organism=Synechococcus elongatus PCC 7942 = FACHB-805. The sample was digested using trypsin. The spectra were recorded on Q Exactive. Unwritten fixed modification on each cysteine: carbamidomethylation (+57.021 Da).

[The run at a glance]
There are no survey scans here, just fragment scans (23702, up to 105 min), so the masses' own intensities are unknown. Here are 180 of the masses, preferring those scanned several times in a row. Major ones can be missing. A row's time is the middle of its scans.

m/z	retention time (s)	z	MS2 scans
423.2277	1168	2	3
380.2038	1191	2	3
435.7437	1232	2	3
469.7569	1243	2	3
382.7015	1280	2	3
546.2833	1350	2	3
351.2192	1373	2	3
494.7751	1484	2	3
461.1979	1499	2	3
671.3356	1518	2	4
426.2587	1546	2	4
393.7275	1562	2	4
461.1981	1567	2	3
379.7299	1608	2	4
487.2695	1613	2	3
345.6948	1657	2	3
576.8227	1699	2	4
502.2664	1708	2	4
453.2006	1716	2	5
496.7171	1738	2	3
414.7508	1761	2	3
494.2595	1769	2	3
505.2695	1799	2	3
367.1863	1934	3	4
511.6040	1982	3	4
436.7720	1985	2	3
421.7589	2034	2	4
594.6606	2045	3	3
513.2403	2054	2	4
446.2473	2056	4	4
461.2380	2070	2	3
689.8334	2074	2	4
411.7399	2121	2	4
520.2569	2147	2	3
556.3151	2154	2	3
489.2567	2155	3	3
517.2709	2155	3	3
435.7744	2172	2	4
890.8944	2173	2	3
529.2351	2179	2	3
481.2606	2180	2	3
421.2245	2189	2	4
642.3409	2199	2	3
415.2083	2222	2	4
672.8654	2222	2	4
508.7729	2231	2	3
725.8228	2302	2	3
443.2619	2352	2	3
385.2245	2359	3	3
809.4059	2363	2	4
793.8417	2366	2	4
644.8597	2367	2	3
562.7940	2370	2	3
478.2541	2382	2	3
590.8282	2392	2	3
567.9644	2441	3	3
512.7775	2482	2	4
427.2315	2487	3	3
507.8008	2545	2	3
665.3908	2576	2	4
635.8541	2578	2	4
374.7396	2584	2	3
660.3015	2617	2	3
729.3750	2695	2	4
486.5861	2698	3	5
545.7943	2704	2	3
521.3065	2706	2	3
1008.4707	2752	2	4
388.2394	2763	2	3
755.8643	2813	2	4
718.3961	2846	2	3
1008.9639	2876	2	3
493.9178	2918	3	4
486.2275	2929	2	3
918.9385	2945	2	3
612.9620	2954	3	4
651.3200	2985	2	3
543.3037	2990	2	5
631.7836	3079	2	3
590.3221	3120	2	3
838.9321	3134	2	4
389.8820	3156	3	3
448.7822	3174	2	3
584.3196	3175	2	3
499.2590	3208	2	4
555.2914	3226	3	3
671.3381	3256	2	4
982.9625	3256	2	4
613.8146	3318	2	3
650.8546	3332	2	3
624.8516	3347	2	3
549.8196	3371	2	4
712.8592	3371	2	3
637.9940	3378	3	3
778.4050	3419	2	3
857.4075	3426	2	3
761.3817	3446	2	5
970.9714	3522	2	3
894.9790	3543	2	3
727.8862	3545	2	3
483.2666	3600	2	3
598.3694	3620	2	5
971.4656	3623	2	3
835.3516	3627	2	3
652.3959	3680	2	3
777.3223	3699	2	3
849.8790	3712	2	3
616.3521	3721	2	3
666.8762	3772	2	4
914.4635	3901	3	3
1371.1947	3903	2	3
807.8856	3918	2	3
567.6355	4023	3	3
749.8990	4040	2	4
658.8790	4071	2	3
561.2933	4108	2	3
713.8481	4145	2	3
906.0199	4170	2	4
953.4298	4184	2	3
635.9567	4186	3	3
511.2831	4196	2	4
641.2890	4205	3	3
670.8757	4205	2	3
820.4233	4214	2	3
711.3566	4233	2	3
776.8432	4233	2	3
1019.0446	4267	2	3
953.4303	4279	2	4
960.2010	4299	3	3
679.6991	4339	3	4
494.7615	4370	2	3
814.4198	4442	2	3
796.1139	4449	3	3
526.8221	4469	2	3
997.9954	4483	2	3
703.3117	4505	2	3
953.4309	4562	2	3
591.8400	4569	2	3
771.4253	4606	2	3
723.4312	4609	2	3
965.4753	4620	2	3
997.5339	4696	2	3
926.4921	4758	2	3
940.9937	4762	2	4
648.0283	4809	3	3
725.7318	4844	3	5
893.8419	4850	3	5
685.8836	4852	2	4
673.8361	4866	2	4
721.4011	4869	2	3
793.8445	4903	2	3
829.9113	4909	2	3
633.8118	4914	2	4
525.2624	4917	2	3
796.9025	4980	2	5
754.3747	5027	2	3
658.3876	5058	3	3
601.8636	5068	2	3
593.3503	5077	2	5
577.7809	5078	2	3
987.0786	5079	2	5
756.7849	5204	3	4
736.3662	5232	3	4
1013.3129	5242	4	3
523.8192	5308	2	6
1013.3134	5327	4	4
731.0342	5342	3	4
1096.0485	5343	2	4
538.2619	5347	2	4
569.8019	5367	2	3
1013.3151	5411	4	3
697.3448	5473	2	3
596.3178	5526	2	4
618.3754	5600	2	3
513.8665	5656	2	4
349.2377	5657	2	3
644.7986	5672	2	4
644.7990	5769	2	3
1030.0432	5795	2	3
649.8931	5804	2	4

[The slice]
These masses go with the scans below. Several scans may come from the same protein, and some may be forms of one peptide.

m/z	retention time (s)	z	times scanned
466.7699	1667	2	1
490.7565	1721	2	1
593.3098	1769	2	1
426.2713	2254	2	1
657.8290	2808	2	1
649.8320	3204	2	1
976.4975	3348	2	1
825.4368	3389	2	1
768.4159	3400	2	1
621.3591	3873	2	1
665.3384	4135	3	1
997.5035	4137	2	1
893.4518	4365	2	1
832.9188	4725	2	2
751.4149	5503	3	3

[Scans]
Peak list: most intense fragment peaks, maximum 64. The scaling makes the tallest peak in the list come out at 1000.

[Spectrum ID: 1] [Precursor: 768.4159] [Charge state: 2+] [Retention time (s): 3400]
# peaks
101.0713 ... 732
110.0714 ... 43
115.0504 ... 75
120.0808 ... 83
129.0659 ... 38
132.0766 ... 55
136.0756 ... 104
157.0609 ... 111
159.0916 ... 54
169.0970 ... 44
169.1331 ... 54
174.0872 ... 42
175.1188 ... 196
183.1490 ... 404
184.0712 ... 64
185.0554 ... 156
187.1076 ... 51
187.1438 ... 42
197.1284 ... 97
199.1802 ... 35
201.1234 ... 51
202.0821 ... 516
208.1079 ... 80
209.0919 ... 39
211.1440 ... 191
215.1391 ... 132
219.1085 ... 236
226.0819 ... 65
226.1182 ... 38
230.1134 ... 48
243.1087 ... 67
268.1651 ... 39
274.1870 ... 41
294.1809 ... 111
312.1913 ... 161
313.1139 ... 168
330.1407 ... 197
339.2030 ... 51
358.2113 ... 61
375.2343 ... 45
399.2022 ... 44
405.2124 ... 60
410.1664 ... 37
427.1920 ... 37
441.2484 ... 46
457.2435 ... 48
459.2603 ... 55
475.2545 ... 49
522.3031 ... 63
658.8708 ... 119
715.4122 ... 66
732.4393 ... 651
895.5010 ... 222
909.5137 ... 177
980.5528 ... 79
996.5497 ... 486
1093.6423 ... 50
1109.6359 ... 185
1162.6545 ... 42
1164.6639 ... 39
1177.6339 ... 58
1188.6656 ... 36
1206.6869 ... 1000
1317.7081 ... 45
Peptide candidates:
1. SNQPITYPIFTVR (0.99)
From: Cytochrome b559 subunit beta (psbF, Q8KPP2)
Assignments: {"101.07": "Imm-Q", "120.08": "Imm-F", "136.08": "Imm-Y", "174.09": "a2", "175.12": "y1", "183.15": "int(PI-CO)", "184.07": "b2-H2O", "185.06": "b2-NH3", "187.14": "int(IT-CO)", "197.13": "int(IT-H2O)", "201.12": "int(TV)", "202.08": "b2", "211.14": "int(PI)", "215.14": "int(IT)", "226.12": "int(QP)", "243.11": "int(NQ)", "274.19": "y2", "294.18": "int(PIT-H2O)", "312.19": "int(PIT)", "313.11": "b3-NH3", "330.14": "b3", "339.20": "int(QPI)", "358.21": "y3-NH3", "375.23": "y3", "410.17": "b4-NH3", "427.19": "b4", "459.26": "int(PIFT)", "475.25": "int(PITY)", "522.30": "y4", "658.87": "y11-H2O^2", "715.41": "y6-NH3", "732.44": "y6", "895.50": "y7", "996.55": "y8", "1109.64": "y9", "1188.67": "y10-H2O", "1206.69": "y10", "1317.71": "y11-NH3"}

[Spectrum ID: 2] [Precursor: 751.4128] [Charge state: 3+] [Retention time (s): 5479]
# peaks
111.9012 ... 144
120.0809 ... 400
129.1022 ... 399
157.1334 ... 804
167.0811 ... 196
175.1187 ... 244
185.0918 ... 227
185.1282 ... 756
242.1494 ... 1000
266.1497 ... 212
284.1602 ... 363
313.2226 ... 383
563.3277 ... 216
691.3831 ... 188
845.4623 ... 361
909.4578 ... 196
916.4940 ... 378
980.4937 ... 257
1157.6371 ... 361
Peptide candidates:
1. ALGVPSVFFLGAIAAM[Oxidation]QFIQR (0.90)
From: Cytochrome b559 subunit beta (psbF, Q8KPP2)
Assignments: {"120.08": "Imm-F", "157.13": "a2", "167.08": "int(PS-H2O)", "175.12": "y1", "185.09": "int(PS)", "185.13": "b2", "242.15": "b3", "266.15": "int(VPS-H2O)", "284.16": "int(VPS)", "563.33": "y4", "691.38": "y5", "845.46": "y7-CH4SO", "909.46": "y7", "916.49": "y8-CH4SO", "980.49": "y8", "1157.64": "y11-CH4SO"}

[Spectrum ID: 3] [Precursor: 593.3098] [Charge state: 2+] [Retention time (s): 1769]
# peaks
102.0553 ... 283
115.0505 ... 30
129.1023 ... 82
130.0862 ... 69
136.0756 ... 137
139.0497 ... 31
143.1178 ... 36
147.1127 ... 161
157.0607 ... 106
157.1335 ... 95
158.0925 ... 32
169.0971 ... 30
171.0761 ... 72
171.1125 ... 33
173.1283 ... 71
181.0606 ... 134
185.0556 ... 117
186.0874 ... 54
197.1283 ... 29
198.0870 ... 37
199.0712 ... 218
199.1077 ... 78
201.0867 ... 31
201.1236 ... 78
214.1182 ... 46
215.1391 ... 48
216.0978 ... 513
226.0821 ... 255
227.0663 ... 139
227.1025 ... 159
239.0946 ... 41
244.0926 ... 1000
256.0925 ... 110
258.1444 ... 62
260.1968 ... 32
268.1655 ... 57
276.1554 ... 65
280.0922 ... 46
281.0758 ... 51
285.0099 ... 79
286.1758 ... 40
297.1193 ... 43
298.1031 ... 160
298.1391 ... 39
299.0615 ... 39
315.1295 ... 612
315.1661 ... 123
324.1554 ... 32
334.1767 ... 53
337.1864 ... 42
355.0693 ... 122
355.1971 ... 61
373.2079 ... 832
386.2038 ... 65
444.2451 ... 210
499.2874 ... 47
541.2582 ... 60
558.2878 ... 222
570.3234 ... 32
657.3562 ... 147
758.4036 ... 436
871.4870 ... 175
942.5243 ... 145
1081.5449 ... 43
Peptide candidates:
1. NEAITVNAPEK (0.99)
From: NAD(P)H-quinone oxidoreductase subunit H (ndhH, Q31ME6)
Assignments: {"102.06": "Imm-E", "129.10": "y1-H2O", "130.09": "y1-NH3", "147.11": "y1", "158.09": "int(NA-CO)", "169.10": "int(AP)", "173.13": "int(TV-CO)", "186.09": "int(NA)", "197.13": "int(IT-H2O)", "199.11": "int(PE-CO)", "201.09": "int(EA)", "201.12": "int(TV)", "214.12": "int(VN)", "215.14": "int(IT)", "216.10": "a2", "226.08": "b2-H2O", "227.07": "b2-NH3", "227.10": "int(PE)", "244.09": "b2", "258.14": "y2-H2O", "268.17": "int(AIT-H2O)", "276.16": "y2", "286.18": "int(AIT)", "297.12": "b3-H2O", "298.10": "b3-NH3", "298.14": "int(APE)", "315.13": "b3", "315.17": "int(TVN)", "355.20": "y3-H2O", "373.21": "y3", "386.20": "int(TVNA)", "444.25": "y4", "541.26": "y5-NH3", "558.29": "y5", "657.36": "y6", "758.40": "y7", "871.49": "y8", "942.52": "y9"}

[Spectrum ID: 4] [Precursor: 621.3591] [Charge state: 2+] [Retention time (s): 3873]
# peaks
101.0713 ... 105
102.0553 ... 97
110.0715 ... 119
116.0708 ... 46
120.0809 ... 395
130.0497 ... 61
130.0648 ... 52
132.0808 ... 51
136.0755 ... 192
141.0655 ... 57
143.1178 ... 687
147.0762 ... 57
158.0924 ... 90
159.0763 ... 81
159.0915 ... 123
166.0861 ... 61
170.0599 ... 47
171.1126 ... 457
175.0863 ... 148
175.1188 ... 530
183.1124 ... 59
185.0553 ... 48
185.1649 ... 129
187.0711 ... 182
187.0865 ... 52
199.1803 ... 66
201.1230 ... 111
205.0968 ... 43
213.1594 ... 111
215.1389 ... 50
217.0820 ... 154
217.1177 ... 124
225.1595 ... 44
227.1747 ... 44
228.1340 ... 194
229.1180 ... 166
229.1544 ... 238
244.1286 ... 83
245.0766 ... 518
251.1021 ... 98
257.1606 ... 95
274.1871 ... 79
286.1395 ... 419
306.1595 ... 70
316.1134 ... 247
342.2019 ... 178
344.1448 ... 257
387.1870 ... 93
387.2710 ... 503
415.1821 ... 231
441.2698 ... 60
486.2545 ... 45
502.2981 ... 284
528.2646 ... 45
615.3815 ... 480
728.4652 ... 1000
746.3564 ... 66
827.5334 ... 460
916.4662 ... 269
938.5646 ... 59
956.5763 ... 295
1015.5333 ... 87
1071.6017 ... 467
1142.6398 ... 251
Peptide candidates:
1. VADEVLLDLVR (0.99)
From: S-adenosylmethionine synthase (metK, Q31KC6)
Assignments: {"102.06": "Imm-E", "143.12": "a2", "158.09": "y1-NH3", "159.08": "int(AD-CO)", "171.11": "b2", "175.12": "y1", "185.16": "int(VL-CO)", "187.07": "int(AD)", "199.18": "int(LL-CO)", "201.12": "int(EV-CO)", "213.16": "int(VL)", "217.08": "int(DE-CO)", "227.17": "int(LL)", "229.12": "int(EV)", "245.08": "int(DE)", "257.16": "y2-NH3", "274.19": "y2", "286.14": "b3", "316.11": "int(ADE)", "342.20": "int(EVL)", "344.14": "int(DEV)", "387.19": "a4", "387.27": "y3", "415.18": "b4", "441.27": "int(VLLD)", "502.30": "y4", "615.38": "y5", "728.47": "y6", "827.53": "y7", "938.56": "y8-H2O", "956.58": "y8", "1071.60": "y9", "1142.64": "y10"}

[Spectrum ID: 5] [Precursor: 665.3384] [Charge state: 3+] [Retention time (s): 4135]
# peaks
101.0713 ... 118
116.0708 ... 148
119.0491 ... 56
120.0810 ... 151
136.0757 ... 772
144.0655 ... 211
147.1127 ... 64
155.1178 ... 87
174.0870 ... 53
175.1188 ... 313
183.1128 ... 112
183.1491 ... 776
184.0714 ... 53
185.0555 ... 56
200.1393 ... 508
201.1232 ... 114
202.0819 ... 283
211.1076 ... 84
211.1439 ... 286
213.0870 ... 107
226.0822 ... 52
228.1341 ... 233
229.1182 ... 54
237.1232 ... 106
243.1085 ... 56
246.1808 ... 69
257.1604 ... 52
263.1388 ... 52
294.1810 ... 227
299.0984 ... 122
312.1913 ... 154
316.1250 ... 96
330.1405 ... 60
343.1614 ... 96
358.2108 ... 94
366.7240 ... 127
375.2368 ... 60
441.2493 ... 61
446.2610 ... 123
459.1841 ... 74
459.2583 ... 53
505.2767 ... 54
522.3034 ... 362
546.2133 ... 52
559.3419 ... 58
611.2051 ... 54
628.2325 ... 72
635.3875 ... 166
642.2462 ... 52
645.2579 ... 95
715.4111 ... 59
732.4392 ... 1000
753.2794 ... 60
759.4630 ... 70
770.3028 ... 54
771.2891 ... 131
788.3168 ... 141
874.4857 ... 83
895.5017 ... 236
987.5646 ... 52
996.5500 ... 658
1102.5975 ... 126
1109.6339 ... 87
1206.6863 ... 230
Compared with scan 1, this peptide measures about 458.18 Da heavier. The peaks in common include that scan's y1, y3, y4, y6, y7, y8, y9 and y10. Shifted by that mass: that scan's b3 to 788.32 (b7 here).
Peptide candidates:
1. [Acetyl]-TSNNSNQPITYPIFTVR (0.99)
From: Cytochrome b559 subunit beta (psbF, Q8KPP2)
Assignments: {"101.07": "Imm-Q", "116.07": "a1", "120.08": "Imm-F", "136.08": "Imm-Y", "144.07": "b1", "174.09": "int(SN-CO)", "175.12": "y1", "183.11": "int(TV-H2O)", "183.15": "int(PI-CO)", "184.07": "int(SN-H2O)", "201.12": "int(TV)", "202.08": "int(SN)", "211.14": "int(PI)", "213.09": "b2-H2O", "243.11": "int(NQ)", "257.16": "y2-NH3", "294.18": "int(PIT-H2O)", "312.19": "int(PIT)", "316.13": "int(SNN)", "330.14": "int(SNQ)", "358.21": "y3-NH3", "366.72": "y6^2", "375.24": "y3", "459.18": "b4", "459.26": "int(PIFT)", "505.28": "y4-NH3", "522.30": "y4", "546.21": "b5", "635.39": "y5", "642.25": "b6-H2O", "715.41": "y6-NH3", "732.44": "y6", "770.30": "b7-H2O", "771.29": "b7-NH3", "788.32": "b7", "895.50": "y7", "996.55": "y8", "1109.63": "y9", "1206.69": "y10"}

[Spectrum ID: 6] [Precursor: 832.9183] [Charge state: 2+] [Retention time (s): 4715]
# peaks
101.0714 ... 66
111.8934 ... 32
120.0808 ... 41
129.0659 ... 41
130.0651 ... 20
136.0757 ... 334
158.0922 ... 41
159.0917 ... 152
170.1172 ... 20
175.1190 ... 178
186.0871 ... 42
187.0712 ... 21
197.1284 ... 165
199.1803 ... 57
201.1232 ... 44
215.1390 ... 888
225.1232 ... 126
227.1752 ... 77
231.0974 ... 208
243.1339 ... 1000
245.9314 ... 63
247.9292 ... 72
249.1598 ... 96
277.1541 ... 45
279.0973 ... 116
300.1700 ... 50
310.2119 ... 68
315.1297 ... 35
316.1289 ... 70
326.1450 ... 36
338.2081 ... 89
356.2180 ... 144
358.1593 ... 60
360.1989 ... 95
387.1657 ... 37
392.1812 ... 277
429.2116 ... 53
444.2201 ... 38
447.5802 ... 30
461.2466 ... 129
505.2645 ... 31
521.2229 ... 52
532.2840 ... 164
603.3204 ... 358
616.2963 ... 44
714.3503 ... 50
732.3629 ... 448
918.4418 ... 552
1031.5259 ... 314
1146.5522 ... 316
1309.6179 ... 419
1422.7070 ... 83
Peptide candidates:
1. ELIYDLWEAATGQR (0.99)
From: NAD(P)H-quinone oxidoreductase subunit H (ndhH, Q31ME6)
Assignments: {"101.07": "Imm-Q", "136.08": "Imm-Y", "158.09": "y1-NH3", "159.09": "Imm-W", "175.12": "y1", "186.09": "int(GQ)", "199.18": "int(LI-CO)", "215.14": "a2", "225.12": "b2-H2O", "227.18": "int(LI)", "243.13": "b2", "249.16": "int(IY-CO)", "277.15": "int(IY)", "279.10": "int(YD)", "300.17": "int(LW)", "316.13": "int(WE)", "338.21": "b3-H2O", "356.22": "b3", "360.20": "y3", "387.17": "int(WEA)", "392.18": "int(IYD)", "429.21": "int(LWE)", "444.22": "y4-NH3", "461.25": "y4", "505.26": "int(LIYD)", "532.28": "y5", "603.32": "y6", "616.30": "b5-H2O", "714.35": "y7-H2O", "732.36": "y7", "918.44": "y8", "1031.53": "y9", "1146.55": "y10", "1309.62": "y11", "1422.71": "y12"}

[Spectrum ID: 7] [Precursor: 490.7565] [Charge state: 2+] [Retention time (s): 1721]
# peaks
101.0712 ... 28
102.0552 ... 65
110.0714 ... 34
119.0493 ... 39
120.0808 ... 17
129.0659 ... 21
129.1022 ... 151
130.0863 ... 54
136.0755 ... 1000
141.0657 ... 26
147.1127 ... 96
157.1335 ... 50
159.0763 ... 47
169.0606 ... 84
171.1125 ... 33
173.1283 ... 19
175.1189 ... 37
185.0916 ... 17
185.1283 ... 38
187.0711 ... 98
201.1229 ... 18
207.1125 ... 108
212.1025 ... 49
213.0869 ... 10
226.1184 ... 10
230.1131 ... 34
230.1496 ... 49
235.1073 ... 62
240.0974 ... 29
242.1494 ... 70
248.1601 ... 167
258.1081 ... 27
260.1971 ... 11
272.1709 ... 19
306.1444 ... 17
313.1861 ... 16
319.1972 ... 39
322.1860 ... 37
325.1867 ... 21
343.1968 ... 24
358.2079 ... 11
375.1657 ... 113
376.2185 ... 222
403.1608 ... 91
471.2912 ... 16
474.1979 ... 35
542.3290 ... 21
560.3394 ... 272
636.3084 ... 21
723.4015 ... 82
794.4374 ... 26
Peptide candidates:
1. EGAYALGATK (0.99)
From: Phosphate transport system permease protein (Synpcc7942_2443, Q31KE6)
Assignments: {"101.07": "int(GA-CO)", "102.06": "a1", "129.07": "int(GA)", "129.10": "y1-H2O", "130.09": "y1-NH3", "136.08": "Imm-Y", "147.11": "y1", "157.13": "int(AL-CO)", "159.08": "a2", "169.06": "b2-H2O", "171.11": "int(LG)", "185.13": "int(AL)", "187.07": "b2", "207.11": "int(AY-CO)", "230.11": "a3", "230.15": "y2-H2O", "235.11": "int(AY)", "240.10": "b3-H2O", "242.15": "int(ALG)", "248.16": "y2", "258.11": "b3", "306.14": "int(AYA)", "313.19": "int(ALGA)", "319.20": "y3", "343.20": "int(LGAT)", "358.21": "y4-H2O", "376.22": "y4", "403.16": "b4-H2O", "471.29": "y5-H2O", "474.20": "b5-H2O", "542.33": "y6-H2O", "560.34": "y6", "723.40": "y7", "794.44": "y8"}

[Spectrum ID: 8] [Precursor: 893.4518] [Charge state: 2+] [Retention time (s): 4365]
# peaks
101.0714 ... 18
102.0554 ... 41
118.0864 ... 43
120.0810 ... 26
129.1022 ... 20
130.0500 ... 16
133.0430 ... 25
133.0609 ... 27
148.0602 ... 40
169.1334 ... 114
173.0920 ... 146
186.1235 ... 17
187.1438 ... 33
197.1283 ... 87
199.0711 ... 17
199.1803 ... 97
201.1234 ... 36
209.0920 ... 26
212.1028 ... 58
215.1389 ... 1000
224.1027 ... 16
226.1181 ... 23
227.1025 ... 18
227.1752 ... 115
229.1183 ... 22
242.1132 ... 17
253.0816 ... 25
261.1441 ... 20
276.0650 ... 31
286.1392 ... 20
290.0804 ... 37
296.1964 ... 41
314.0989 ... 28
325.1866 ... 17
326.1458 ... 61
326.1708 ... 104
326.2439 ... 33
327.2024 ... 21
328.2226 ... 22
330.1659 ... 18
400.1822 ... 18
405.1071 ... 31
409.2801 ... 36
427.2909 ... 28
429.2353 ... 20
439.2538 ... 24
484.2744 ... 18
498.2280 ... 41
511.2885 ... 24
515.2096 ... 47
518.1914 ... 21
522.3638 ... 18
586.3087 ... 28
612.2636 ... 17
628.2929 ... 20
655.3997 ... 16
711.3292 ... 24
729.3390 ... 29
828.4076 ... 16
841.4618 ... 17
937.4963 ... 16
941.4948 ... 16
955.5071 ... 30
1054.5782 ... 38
Peptide candidates:
1. LIVTLDGENVIDCEPV (0.99)
From: NAD(P)H-quinone oxidoreductase subunit H (ndhH, Q31ME6)
Assignments: {"102.06": "Imm-E", "118.09": "y1", "133.04": "Imm-C(cam)", "197.13": "y2-H2O", "199.18": "a2", "201.12": "int(VT)", "209.09": "int(EP-H2O)", "215.14": "y2", "227.10": "int(EP)", "227.18": "b2", "229.12": "int(LD)", "276.07": "int(DC)", "286.14": "int(LDG)", "290.08": "int(CE)", "326.17": "y3-H2O", "326.24": "b3", "327.20": "int(NVI)", "330.17": "int(TLD)", "400.18": "int(GENV)", "405.11": "int(DCE)", "409.28": "b4-H2O", "427.29": "b4", "429.24": "int(VTLD)", "518.19": "int(IDCE)", "522.36": "b5-H2O", "655.40": "b6", "841.46": "b8", "937.50": "b9-H2O", "955.51": "b9", "1054.58": "b10"}

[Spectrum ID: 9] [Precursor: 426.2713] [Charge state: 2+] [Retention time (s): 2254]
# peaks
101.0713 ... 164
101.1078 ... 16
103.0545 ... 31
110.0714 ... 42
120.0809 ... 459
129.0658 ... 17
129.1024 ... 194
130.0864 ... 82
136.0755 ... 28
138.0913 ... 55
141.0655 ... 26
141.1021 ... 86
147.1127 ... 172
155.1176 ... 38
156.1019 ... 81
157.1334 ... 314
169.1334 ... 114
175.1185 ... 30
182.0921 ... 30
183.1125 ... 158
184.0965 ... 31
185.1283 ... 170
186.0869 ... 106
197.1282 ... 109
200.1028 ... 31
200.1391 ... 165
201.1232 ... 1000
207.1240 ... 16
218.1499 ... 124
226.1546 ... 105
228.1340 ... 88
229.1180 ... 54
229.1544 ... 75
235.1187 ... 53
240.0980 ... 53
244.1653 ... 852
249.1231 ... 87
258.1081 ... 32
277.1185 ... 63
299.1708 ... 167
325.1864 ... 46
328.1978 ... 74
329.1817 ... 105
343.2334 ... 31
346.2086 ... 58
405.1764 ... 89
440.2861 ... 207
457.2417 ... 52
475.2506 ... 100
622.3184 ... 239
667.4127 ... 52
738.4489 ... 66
Peptide candidates:
1. LANIPVPK (0.99)
From: NAD(P)H-quinone oxidoreductase subunit H (ndhH, Q31ME6)
Assignments: {"101.11": "Imm-K", "129.10": "y1-H2O", "130.09": "y1-NH3", "147.11": "y1", "157.13": "a2", "185.13": "b2", "226.15": "y2-H2O", "244.17": "y2", "299.17": "b3", "325.19": "int(NIP)", "343.23": "y3", "440.29": "y4", "667.41": "y6", "738.45": "y7"}

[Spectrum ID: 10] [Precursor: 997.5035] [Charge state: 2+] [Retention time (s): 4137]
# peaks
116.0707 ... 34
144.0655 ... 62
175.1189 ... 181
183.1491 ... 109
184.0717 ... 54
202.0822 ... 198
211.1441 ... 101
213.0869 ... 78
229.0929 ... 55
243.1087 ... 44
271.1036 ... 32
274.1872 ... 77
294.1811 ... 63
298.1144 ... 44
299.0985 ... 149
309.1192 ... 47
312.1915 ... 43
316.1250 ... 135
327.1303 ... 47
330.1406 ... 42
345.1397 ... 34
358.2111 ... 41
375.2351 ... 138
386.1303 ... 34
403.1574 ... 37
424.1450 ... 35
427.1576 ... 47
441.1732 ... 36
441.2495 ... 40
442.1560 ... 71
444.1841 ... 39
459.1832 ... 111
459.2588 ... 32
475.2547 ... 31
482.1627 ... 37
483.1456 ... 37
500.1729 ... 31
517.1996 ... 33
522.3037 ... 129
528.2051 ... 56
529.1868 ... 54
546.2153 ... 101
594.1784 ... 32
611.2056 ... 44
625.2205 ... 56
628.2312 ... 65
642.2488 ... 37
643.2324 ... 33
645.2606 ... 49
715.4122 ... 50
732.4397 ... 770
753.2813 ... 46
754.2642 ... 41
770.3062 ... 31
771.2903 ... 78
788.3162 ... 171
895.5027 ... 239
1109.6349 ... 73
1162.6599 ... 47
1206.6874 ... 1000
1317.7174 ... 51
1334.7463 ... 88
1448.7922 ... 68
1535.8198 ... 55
The same neutral mass as scan 5, in a different charge state and at about the same time. Shared peaks include scan 5's b7, y1, y3, y4, y6, y7, y9 and y10.
Peptide candidates:
1. [Acetyl]-TSNNSNQPITYPIFTVR (0.99)
From: Cytochrome b559 subunit beta (psbF, Q8KPP2)
Assignments: {"116.07": "a1", "144.07": "b1", "175.12": "y1", "183.15": "int(PI-CO)", "184.07": "int(SN-H2O)", "202.08": "int(SN)", "211.14": "int(PI)", "213.09": "b2-H2O", "229.09": "int(NN)", "243.11": "int(NQ)", "274.19": "y2", "294.18": "int(PIT-H2O)", "298.11": "int(SNN-H2O)", "312.19": "int(PIT)", "316.13": "int(SNN)", "327.13": "b3-H2O", "330.14": "int(SNQ)", "345.14": "b3", "358.21": "y3-NH3", "375.24": "y3", "403.16": "int(SNNS)", "441.17": "b4-H2O", "442.16": "b4-NH3", "444.18": "int(NSNQ)", "459.18": "b4", "459.26": "int(PIFT)", "475.25": "int(PITY)", "522.30": "y4", "528.21": "b5-H2O", "529.19": "b5-NH3", "546.22": "b5", "642.25": "b6-H2O", "643.23": "b6-NH3", "715.41": "y6-NH3", "732.44": "y6", "770.31": "b7-H2O", "771.29": "b7-NH3", "788.32": "b7", "895.50": "y7", "1109.63": "y9", "1206.69": "y10", "1317.72": "y11-NH3", "1334.75": "y11", "1448.79": "y12", "1535.82": "y13"}

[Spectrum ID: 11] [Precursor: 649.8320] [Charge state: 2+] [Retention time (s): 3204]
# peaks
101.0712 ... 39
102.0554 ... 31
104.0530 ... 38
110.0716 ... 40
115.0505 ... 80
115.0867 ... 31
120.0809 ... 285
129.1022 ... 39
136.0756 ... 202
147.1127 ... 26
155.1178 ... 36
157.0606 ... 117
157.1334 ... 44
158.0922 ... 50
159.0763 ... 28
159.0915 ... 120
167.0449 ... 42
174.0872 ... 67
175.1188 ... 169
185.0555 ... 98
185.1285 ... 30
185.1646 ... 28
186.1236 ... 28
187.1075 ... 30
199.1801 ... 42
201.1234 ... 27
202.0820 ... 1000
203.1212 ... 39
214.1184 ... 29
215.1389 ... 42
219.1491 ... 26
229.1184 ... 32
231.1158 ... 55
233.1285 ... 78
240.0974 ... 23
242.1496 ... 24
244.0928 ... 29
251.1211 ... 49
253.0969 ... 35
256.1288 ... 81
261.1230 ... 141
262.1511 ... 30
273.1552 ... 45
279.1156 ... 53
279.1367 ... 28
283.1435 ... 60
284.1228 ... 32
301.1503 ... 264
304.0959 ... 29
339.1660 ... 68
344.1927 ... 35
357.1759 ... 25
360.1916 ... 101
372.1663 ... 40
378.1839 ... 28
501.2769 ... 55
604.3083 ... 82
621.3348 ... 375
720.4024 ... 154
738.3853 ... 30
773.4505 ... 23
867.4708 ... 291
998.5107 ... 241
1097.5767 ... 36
Peptide candidates:
1. SNVMFVPYVSR (0.99)
From: NAD(P)H-quinone oxidoreductase subunit H (ndhH, Q31ME6)
Assignments: {"104.05": "Imm-M", "120.08": "Imm-F", "136.08": "Imm-Y", "158.09": "y1-NH3", "174.09": "a2", "175.12": "y1", "185.06": "b2-NH3", "186.12": "int(NV-CO)", "187.11": "int(VS)", "202.08": "b2", "203.12": "int(VM-CO)", "214.12": "int(NV)", "231.12": "int(VM)", "233.13": "int(PY-CO)", "251.12": "int(MF-CO)", "261.12": "int(PY)", "262.15": "y2", "273.16": "a3", "279.12": "int(MF)", "284.12": "b3-NH3", "301.15": "b3", "344.19": "y3-NH3", "360.19": "int(VPY)", "378.18": "int(VMF)", "604.31": "y5-NH3", "621.33": "y5", "720.40": "y6", "867.47": "y7", "998.51": "y8", "1097.58": "y9"}

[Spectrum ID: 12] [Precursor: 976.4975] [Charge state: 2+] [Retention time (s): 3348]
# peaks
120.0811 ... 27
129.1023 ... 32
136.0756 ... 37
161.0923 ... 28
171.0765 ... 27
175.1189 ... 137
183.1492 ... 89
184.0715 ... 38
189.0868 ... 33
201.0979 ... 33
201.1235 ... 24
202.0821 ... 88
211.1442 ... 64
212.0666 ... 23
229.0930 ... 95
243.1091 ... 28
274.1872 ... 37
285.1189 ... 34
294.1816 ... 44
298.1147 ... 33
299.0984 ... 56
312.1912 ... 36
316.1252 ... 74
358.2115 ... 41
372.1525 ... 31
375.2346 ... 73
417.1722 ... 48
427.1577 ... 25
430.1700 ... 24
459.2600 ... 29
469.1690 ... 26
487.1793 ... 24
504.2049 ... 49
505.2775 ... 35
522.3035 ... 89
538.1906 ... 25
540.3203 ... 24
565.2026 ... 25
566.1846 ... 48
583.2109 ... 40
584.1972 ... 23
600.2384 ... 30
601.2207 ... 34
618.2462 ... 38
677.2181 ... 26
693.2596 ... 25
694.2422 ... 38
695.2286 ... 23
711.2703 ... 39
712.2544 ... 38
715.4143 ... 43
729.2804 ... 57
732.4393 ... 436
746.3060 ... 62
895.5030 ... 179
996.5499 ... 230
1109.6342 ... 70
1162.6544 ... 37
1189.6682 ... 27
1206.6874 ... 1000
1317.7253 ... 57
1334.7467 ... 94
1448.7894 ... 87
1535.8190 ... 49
Against scan 10, this peptide measures about 42.01 Da lighter. Shared peaks include that scan's y4, y6, y7, y9, y10, y11, y12 and y13. Moved by the same mass: scan 10's b4 to 417.17, b5 to 504.20, b7 to 746.31.
Peptide candidates:
1. TSNNSNQPITYPIFTVR (0.99)
From: Cytochrome b559 subunit beta (psbF, Q8KPP2)
Assignments: {"120.08": "Imm-F", "136.08": "Imm-Y", "161.09": "a2", "171.08": "b2-H2O", "175.12": "y1", "183.15": "int(PI-CO)", "184.07": "int(SN-H2O)", "189.09": "b2", "201.10": "int(NN-CO)", "201.12": "int(TV)", "202.08": "int(SN)", "211.14": "int(PI)", "229.09": "int(NN)", "243.11": "int(NQ)", "274.19": "y2", "285.12": "b3-H2O", "294.18": "int(PIT-H2O)", "298.11": "int(SNN-H2O)", "312.19": "int(PIT)", "316.13": "int(SNN)", "358.21": "y3-NH3", "375.23": "y3", "417.17": "b4", "430.17": "int(NNSN)", "459.26": "int(PIFT)", "487.18": "b5-NH3", "504.20": "b5", "505.28": "y4-NH3", "522.30": "y4", "600.24": "b6-H2O", "601.22": "b6-NH3", "618.25": "b6", "715.41": "y6-NH3", "729.28": "b7-NH3", "732.44": "y6", "746.31": "b7", "895.50": "y7", "996.55": "y8", "1109.63": "y9", "1189.67": "y10-NH3", "1206.69": "y10", "1317.73": "y11-NH3", "1334.75": "y11", "1448.79": "y12", "1535.82": "y13"}

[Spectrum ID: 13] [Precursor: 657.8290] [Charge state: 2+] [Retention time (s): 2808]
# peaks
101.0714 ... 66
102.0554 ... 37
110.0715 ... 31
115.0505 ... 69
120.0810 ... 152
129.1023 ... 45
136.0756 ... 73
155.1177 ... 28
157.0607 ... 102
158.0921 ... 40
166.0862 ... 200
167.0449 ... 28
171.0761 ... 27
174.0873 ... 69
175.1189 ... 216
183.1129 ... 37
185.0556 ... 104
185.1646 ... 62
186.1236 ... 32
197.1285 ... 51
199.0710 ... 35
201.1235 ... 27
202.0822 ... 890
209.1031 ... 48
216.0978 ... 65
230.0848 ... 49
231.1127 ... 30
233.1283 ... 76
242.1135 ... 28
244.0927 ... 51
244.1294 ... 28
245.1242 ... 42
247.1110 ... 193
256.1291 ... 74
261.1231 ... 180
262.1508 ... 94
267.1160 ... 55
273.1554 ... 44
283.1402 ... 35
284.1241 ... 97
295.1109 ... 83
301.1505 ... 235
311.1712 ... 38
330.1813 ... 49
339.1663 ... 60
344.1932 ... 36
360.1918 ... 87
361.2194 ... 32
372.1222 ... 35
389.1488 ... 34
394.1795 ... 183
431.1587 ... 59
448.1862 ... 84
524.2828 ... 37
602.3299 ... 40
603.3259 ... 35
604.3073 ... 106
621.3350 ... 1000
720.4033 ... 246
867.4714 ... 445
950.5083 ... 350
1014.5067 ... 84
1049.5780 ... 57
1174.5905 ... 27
Compared with scan 11, this peptide measures about 15.99 Da heavier. The peaks in common include that scan's b2, b3, y1, y2, y5, y6 and y7. Shifted by that mass: that scan's y8 to 1014.51.
Peptide candidates:
1. SNVM[Oxidation]FVPYVSR (0.99)
From: NAD(P)H-quinone oxidoreductase subunit H (ndhH, Q31ME6)
Assignments: {"120.08": "Imm-F", "136.08": "Imm-Y", "158.09": "y1-NH3", "174.09": "a2", "175.12": "y1", "185.06": "b2-NH3", "197.13": "int(VP)", "202.08": "b2", "233.13": "int(PY-CO)", "245.12": "y2-NH3", "247.11": "int(VM[Oxidation])", "261.12": "int(PY)", "262.15": "y2", "267.12": "int(M[Oxidation]F-CO)", "273.16": "a3", "283.14": "b3-H2O", "284.12": "b3-NH3", "295.11": "int(M[Oxidation]F)", "301.15": "b3", "311.17": "y5^2", "344.19": "y3-NH3", "360.19": "int(VPY)", "361.22": "y3", "394.18": "int(VM[Oxidation]F)", "431.16": "b4-NH3", "448.19": "b4", "524.28": "y4", "603.33": "y5-H2O", "604.31": "y5-NH3", "621.34": "y5", "720.40": "y6", "867.47": "y7", "950.51": "y8-CH4SO", "1014.51": "y8", "1049.58": "y9-CH4SO"}

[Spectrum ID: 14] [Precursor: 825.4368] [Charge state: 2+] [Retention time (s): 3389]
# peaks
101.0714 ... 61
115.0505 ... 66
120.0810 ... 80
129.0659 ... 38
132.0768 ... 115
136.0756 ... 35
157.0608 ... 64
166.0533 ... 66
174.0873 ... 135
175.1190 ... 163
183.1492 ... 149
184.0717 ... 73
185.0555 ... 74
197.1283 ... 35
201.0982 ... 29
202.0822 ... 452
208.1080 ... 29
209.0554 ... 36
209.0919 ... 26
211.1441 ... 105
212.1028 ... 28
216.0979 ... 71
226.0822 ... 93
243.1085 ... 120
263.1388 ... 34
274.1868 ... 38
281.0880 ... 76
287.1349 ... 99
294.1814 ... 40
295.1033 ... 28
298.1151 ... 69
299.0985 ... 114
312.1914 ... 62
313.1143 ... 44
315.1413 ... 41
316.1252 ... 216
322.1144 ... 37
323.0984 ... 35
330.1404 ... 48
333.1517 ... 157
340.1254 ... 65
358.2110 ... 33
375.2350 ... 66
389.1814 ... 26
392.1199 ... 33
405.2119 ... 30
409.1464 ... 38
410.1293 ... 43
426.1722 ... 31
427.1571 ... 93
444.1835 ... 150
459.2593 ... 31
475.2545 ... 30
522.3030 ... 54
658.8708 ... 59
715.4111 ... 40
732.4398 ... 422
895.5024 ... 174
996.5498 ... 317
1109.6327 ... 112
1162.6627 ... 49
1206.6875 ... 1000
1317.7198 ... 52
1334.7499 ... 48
Compared with scan 1, the neutral mass is about 114.04 Da heavier. Shared peaks include scan 1's y2, y3, y4, y6, y7, y8, y9 and y10. Shifted by that mass: that scan's b2 to 316.13 (b3 here), b3 to 444.18 (b4 here).
Peptide candidates:
1. NSNQPITYPIFTVR (0.99)
From: Cytochrome b559 subunit beta (psbF, Q8KPP2)
Assignments: {"101.07": "Imm-Q", "120.08": "Imm-F", "136.08": "Imm-Y", "174.09": "a2", "175.12": "y1", "183.15": "int(PI-CO)", "184.07": "b2-H2O", "185.06": "b2-NH3", "202.08": "b2", "211.14": "int(PI)", "243.11": "int(NQ)", "274.19": "y2", "294.18": "int(PIT-H2O)", "298.12": "b3-H2O", "299.10": "b3-NH3", "312.19": "int(PIT)", "316.13": "b3", "330.14": "int(SNQ)", "358.21": "y3-NH3", "375.24": "y3", "426.17": "b4-H2O", "427.16": "b4-NH3", "444.18": "b4", "459.26": "int(PIFT)", "475.25": "int(PITY)", "522.30": "y4", "658.87": "y11-H2O^2", "715.41": "y6-NH3", "732.44": "y6", "895.50": "y7", "996.55": "y8", "1109.63": "y9", "1206.69": "y10", "1317.72": "y11-NH3", "1334.75": "y11"}

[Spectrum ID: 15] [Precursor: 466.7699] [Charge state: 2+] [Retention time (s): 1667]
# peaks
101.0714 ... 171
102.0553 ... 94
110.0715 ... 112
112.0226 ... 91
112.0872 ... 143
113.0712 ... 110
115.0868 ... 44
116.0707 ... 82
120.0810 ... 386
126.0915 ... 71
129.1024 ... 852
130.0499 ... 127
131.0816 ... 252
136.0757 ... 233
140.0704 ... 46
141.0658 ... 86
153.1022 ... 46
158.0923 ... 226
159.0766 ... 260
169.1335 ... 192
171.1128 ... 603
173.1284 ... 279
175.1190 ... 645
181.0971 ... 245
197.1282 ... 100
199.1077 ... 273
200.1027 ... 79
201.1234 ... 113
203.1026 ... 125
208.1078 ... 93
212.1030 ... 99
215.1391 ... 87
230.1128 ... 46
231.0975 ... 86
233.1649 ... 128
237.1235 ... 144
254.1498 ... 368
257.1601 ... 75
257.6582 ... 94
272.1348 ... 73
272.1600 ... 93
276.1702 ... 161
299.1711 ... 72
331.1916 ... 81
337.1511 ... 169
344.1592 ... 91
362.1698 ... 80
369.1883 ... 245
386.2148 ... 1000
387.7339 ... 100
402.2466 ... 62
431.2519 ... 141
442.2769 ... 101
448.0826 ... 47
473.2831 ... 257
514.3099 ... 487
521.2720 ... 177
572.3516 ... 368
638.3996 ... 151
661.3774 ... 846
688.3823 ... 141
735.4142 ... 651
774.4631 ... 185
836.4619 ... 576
Peptide candidates:
1. ASLFKPNR (0.95)
From: Phosphate transport system permease protein (Synpcc7942_2443, Q31KE6)
Assignments: {"112.09": "Imm-R-NH3", "120.08": "Imm-F", "131.08": "a2", "141.07": "b2-H2O", "158.09": "y1-NH3", "159.08": "b2", "173.13": "int(SL-CO)", "175.12": "y1", "201.12": "int(SL)", "212.10": "int(PN)", "254.15": "b3-H2O", "257.66": "y4^2", "272.13": "y2-NH3", "272.16": "b3", "276.17": "int(FK)", "331.19": "y5^2", "369.19": "y3-NH3", "386.21": "y3", "387.73": "y6^2", "431.25": "y7^2", "514.31": "y4", "661.38": "y5", "774.46": "y6"}

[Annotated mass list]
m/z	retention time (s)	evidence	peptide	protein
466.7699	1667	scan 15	ASLFKPNR	Phosphate transport system permease protein (Q31KE6)
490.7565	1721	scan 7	EGAYALGATK	Phosphate transport system permease protein (Q31KE6)
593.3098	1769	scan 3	NEAITVNAPEK	ndhH
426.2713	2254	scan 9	LANIPVPK	ndhH
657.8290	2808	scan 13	SNVM[Oxidation]FVPYVSR	ndhH
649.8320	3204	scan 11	SNVMFVPYVSR	ndhH
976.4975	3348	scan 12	TSNNSNQPITYPIFTVR	psbF
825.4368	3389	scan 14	NSNQPITYPIFTVR	psbF
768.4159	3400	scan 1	SNQPITYPIFTVR	psbF
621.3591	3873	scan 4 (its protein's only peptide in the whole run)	VADEVLLDLVR	metK (rests on one peptide)
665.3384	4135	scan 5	[Acetyl]-TSNNSNQPITYPIFTVR	psbF
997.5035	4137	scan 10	[Acetyl]-TSNNSNQPITYPIFTVR	psbF
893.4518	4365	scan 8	LIVTLDGENVIDCEPV	ndhH
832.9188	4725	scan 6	ELIYDLWEAATGQR	ndhH
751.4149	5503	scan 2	ALGVPSVFFLGAIAAM[Oxidation]QFIQR	psbF

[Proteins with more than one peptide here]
- Scans 1, 2, 5, 10, 12 and 14: 4 peptides of Cytochrome b559 subunit beta (psbF, Q8KPP2). These scans cover residues 2-18 and 24-44 of its 44 residues.
- Scans 3, 6, 8, 9, 11 and 13: 5 peptides of NAD(P)H-quinone oxidoreductase subunit H (ndhH, Q31ME6). These scans cover residues 28-43, 59-69, 78-96 and 139-152 of its 394 residues.
- Scans 7 and 15: 2 peptides of Phosphate transport system permease protein (Synpcc7942_2443, Q31KE6). These scans cover residues 10-17 and 194-203 of its 310 residues.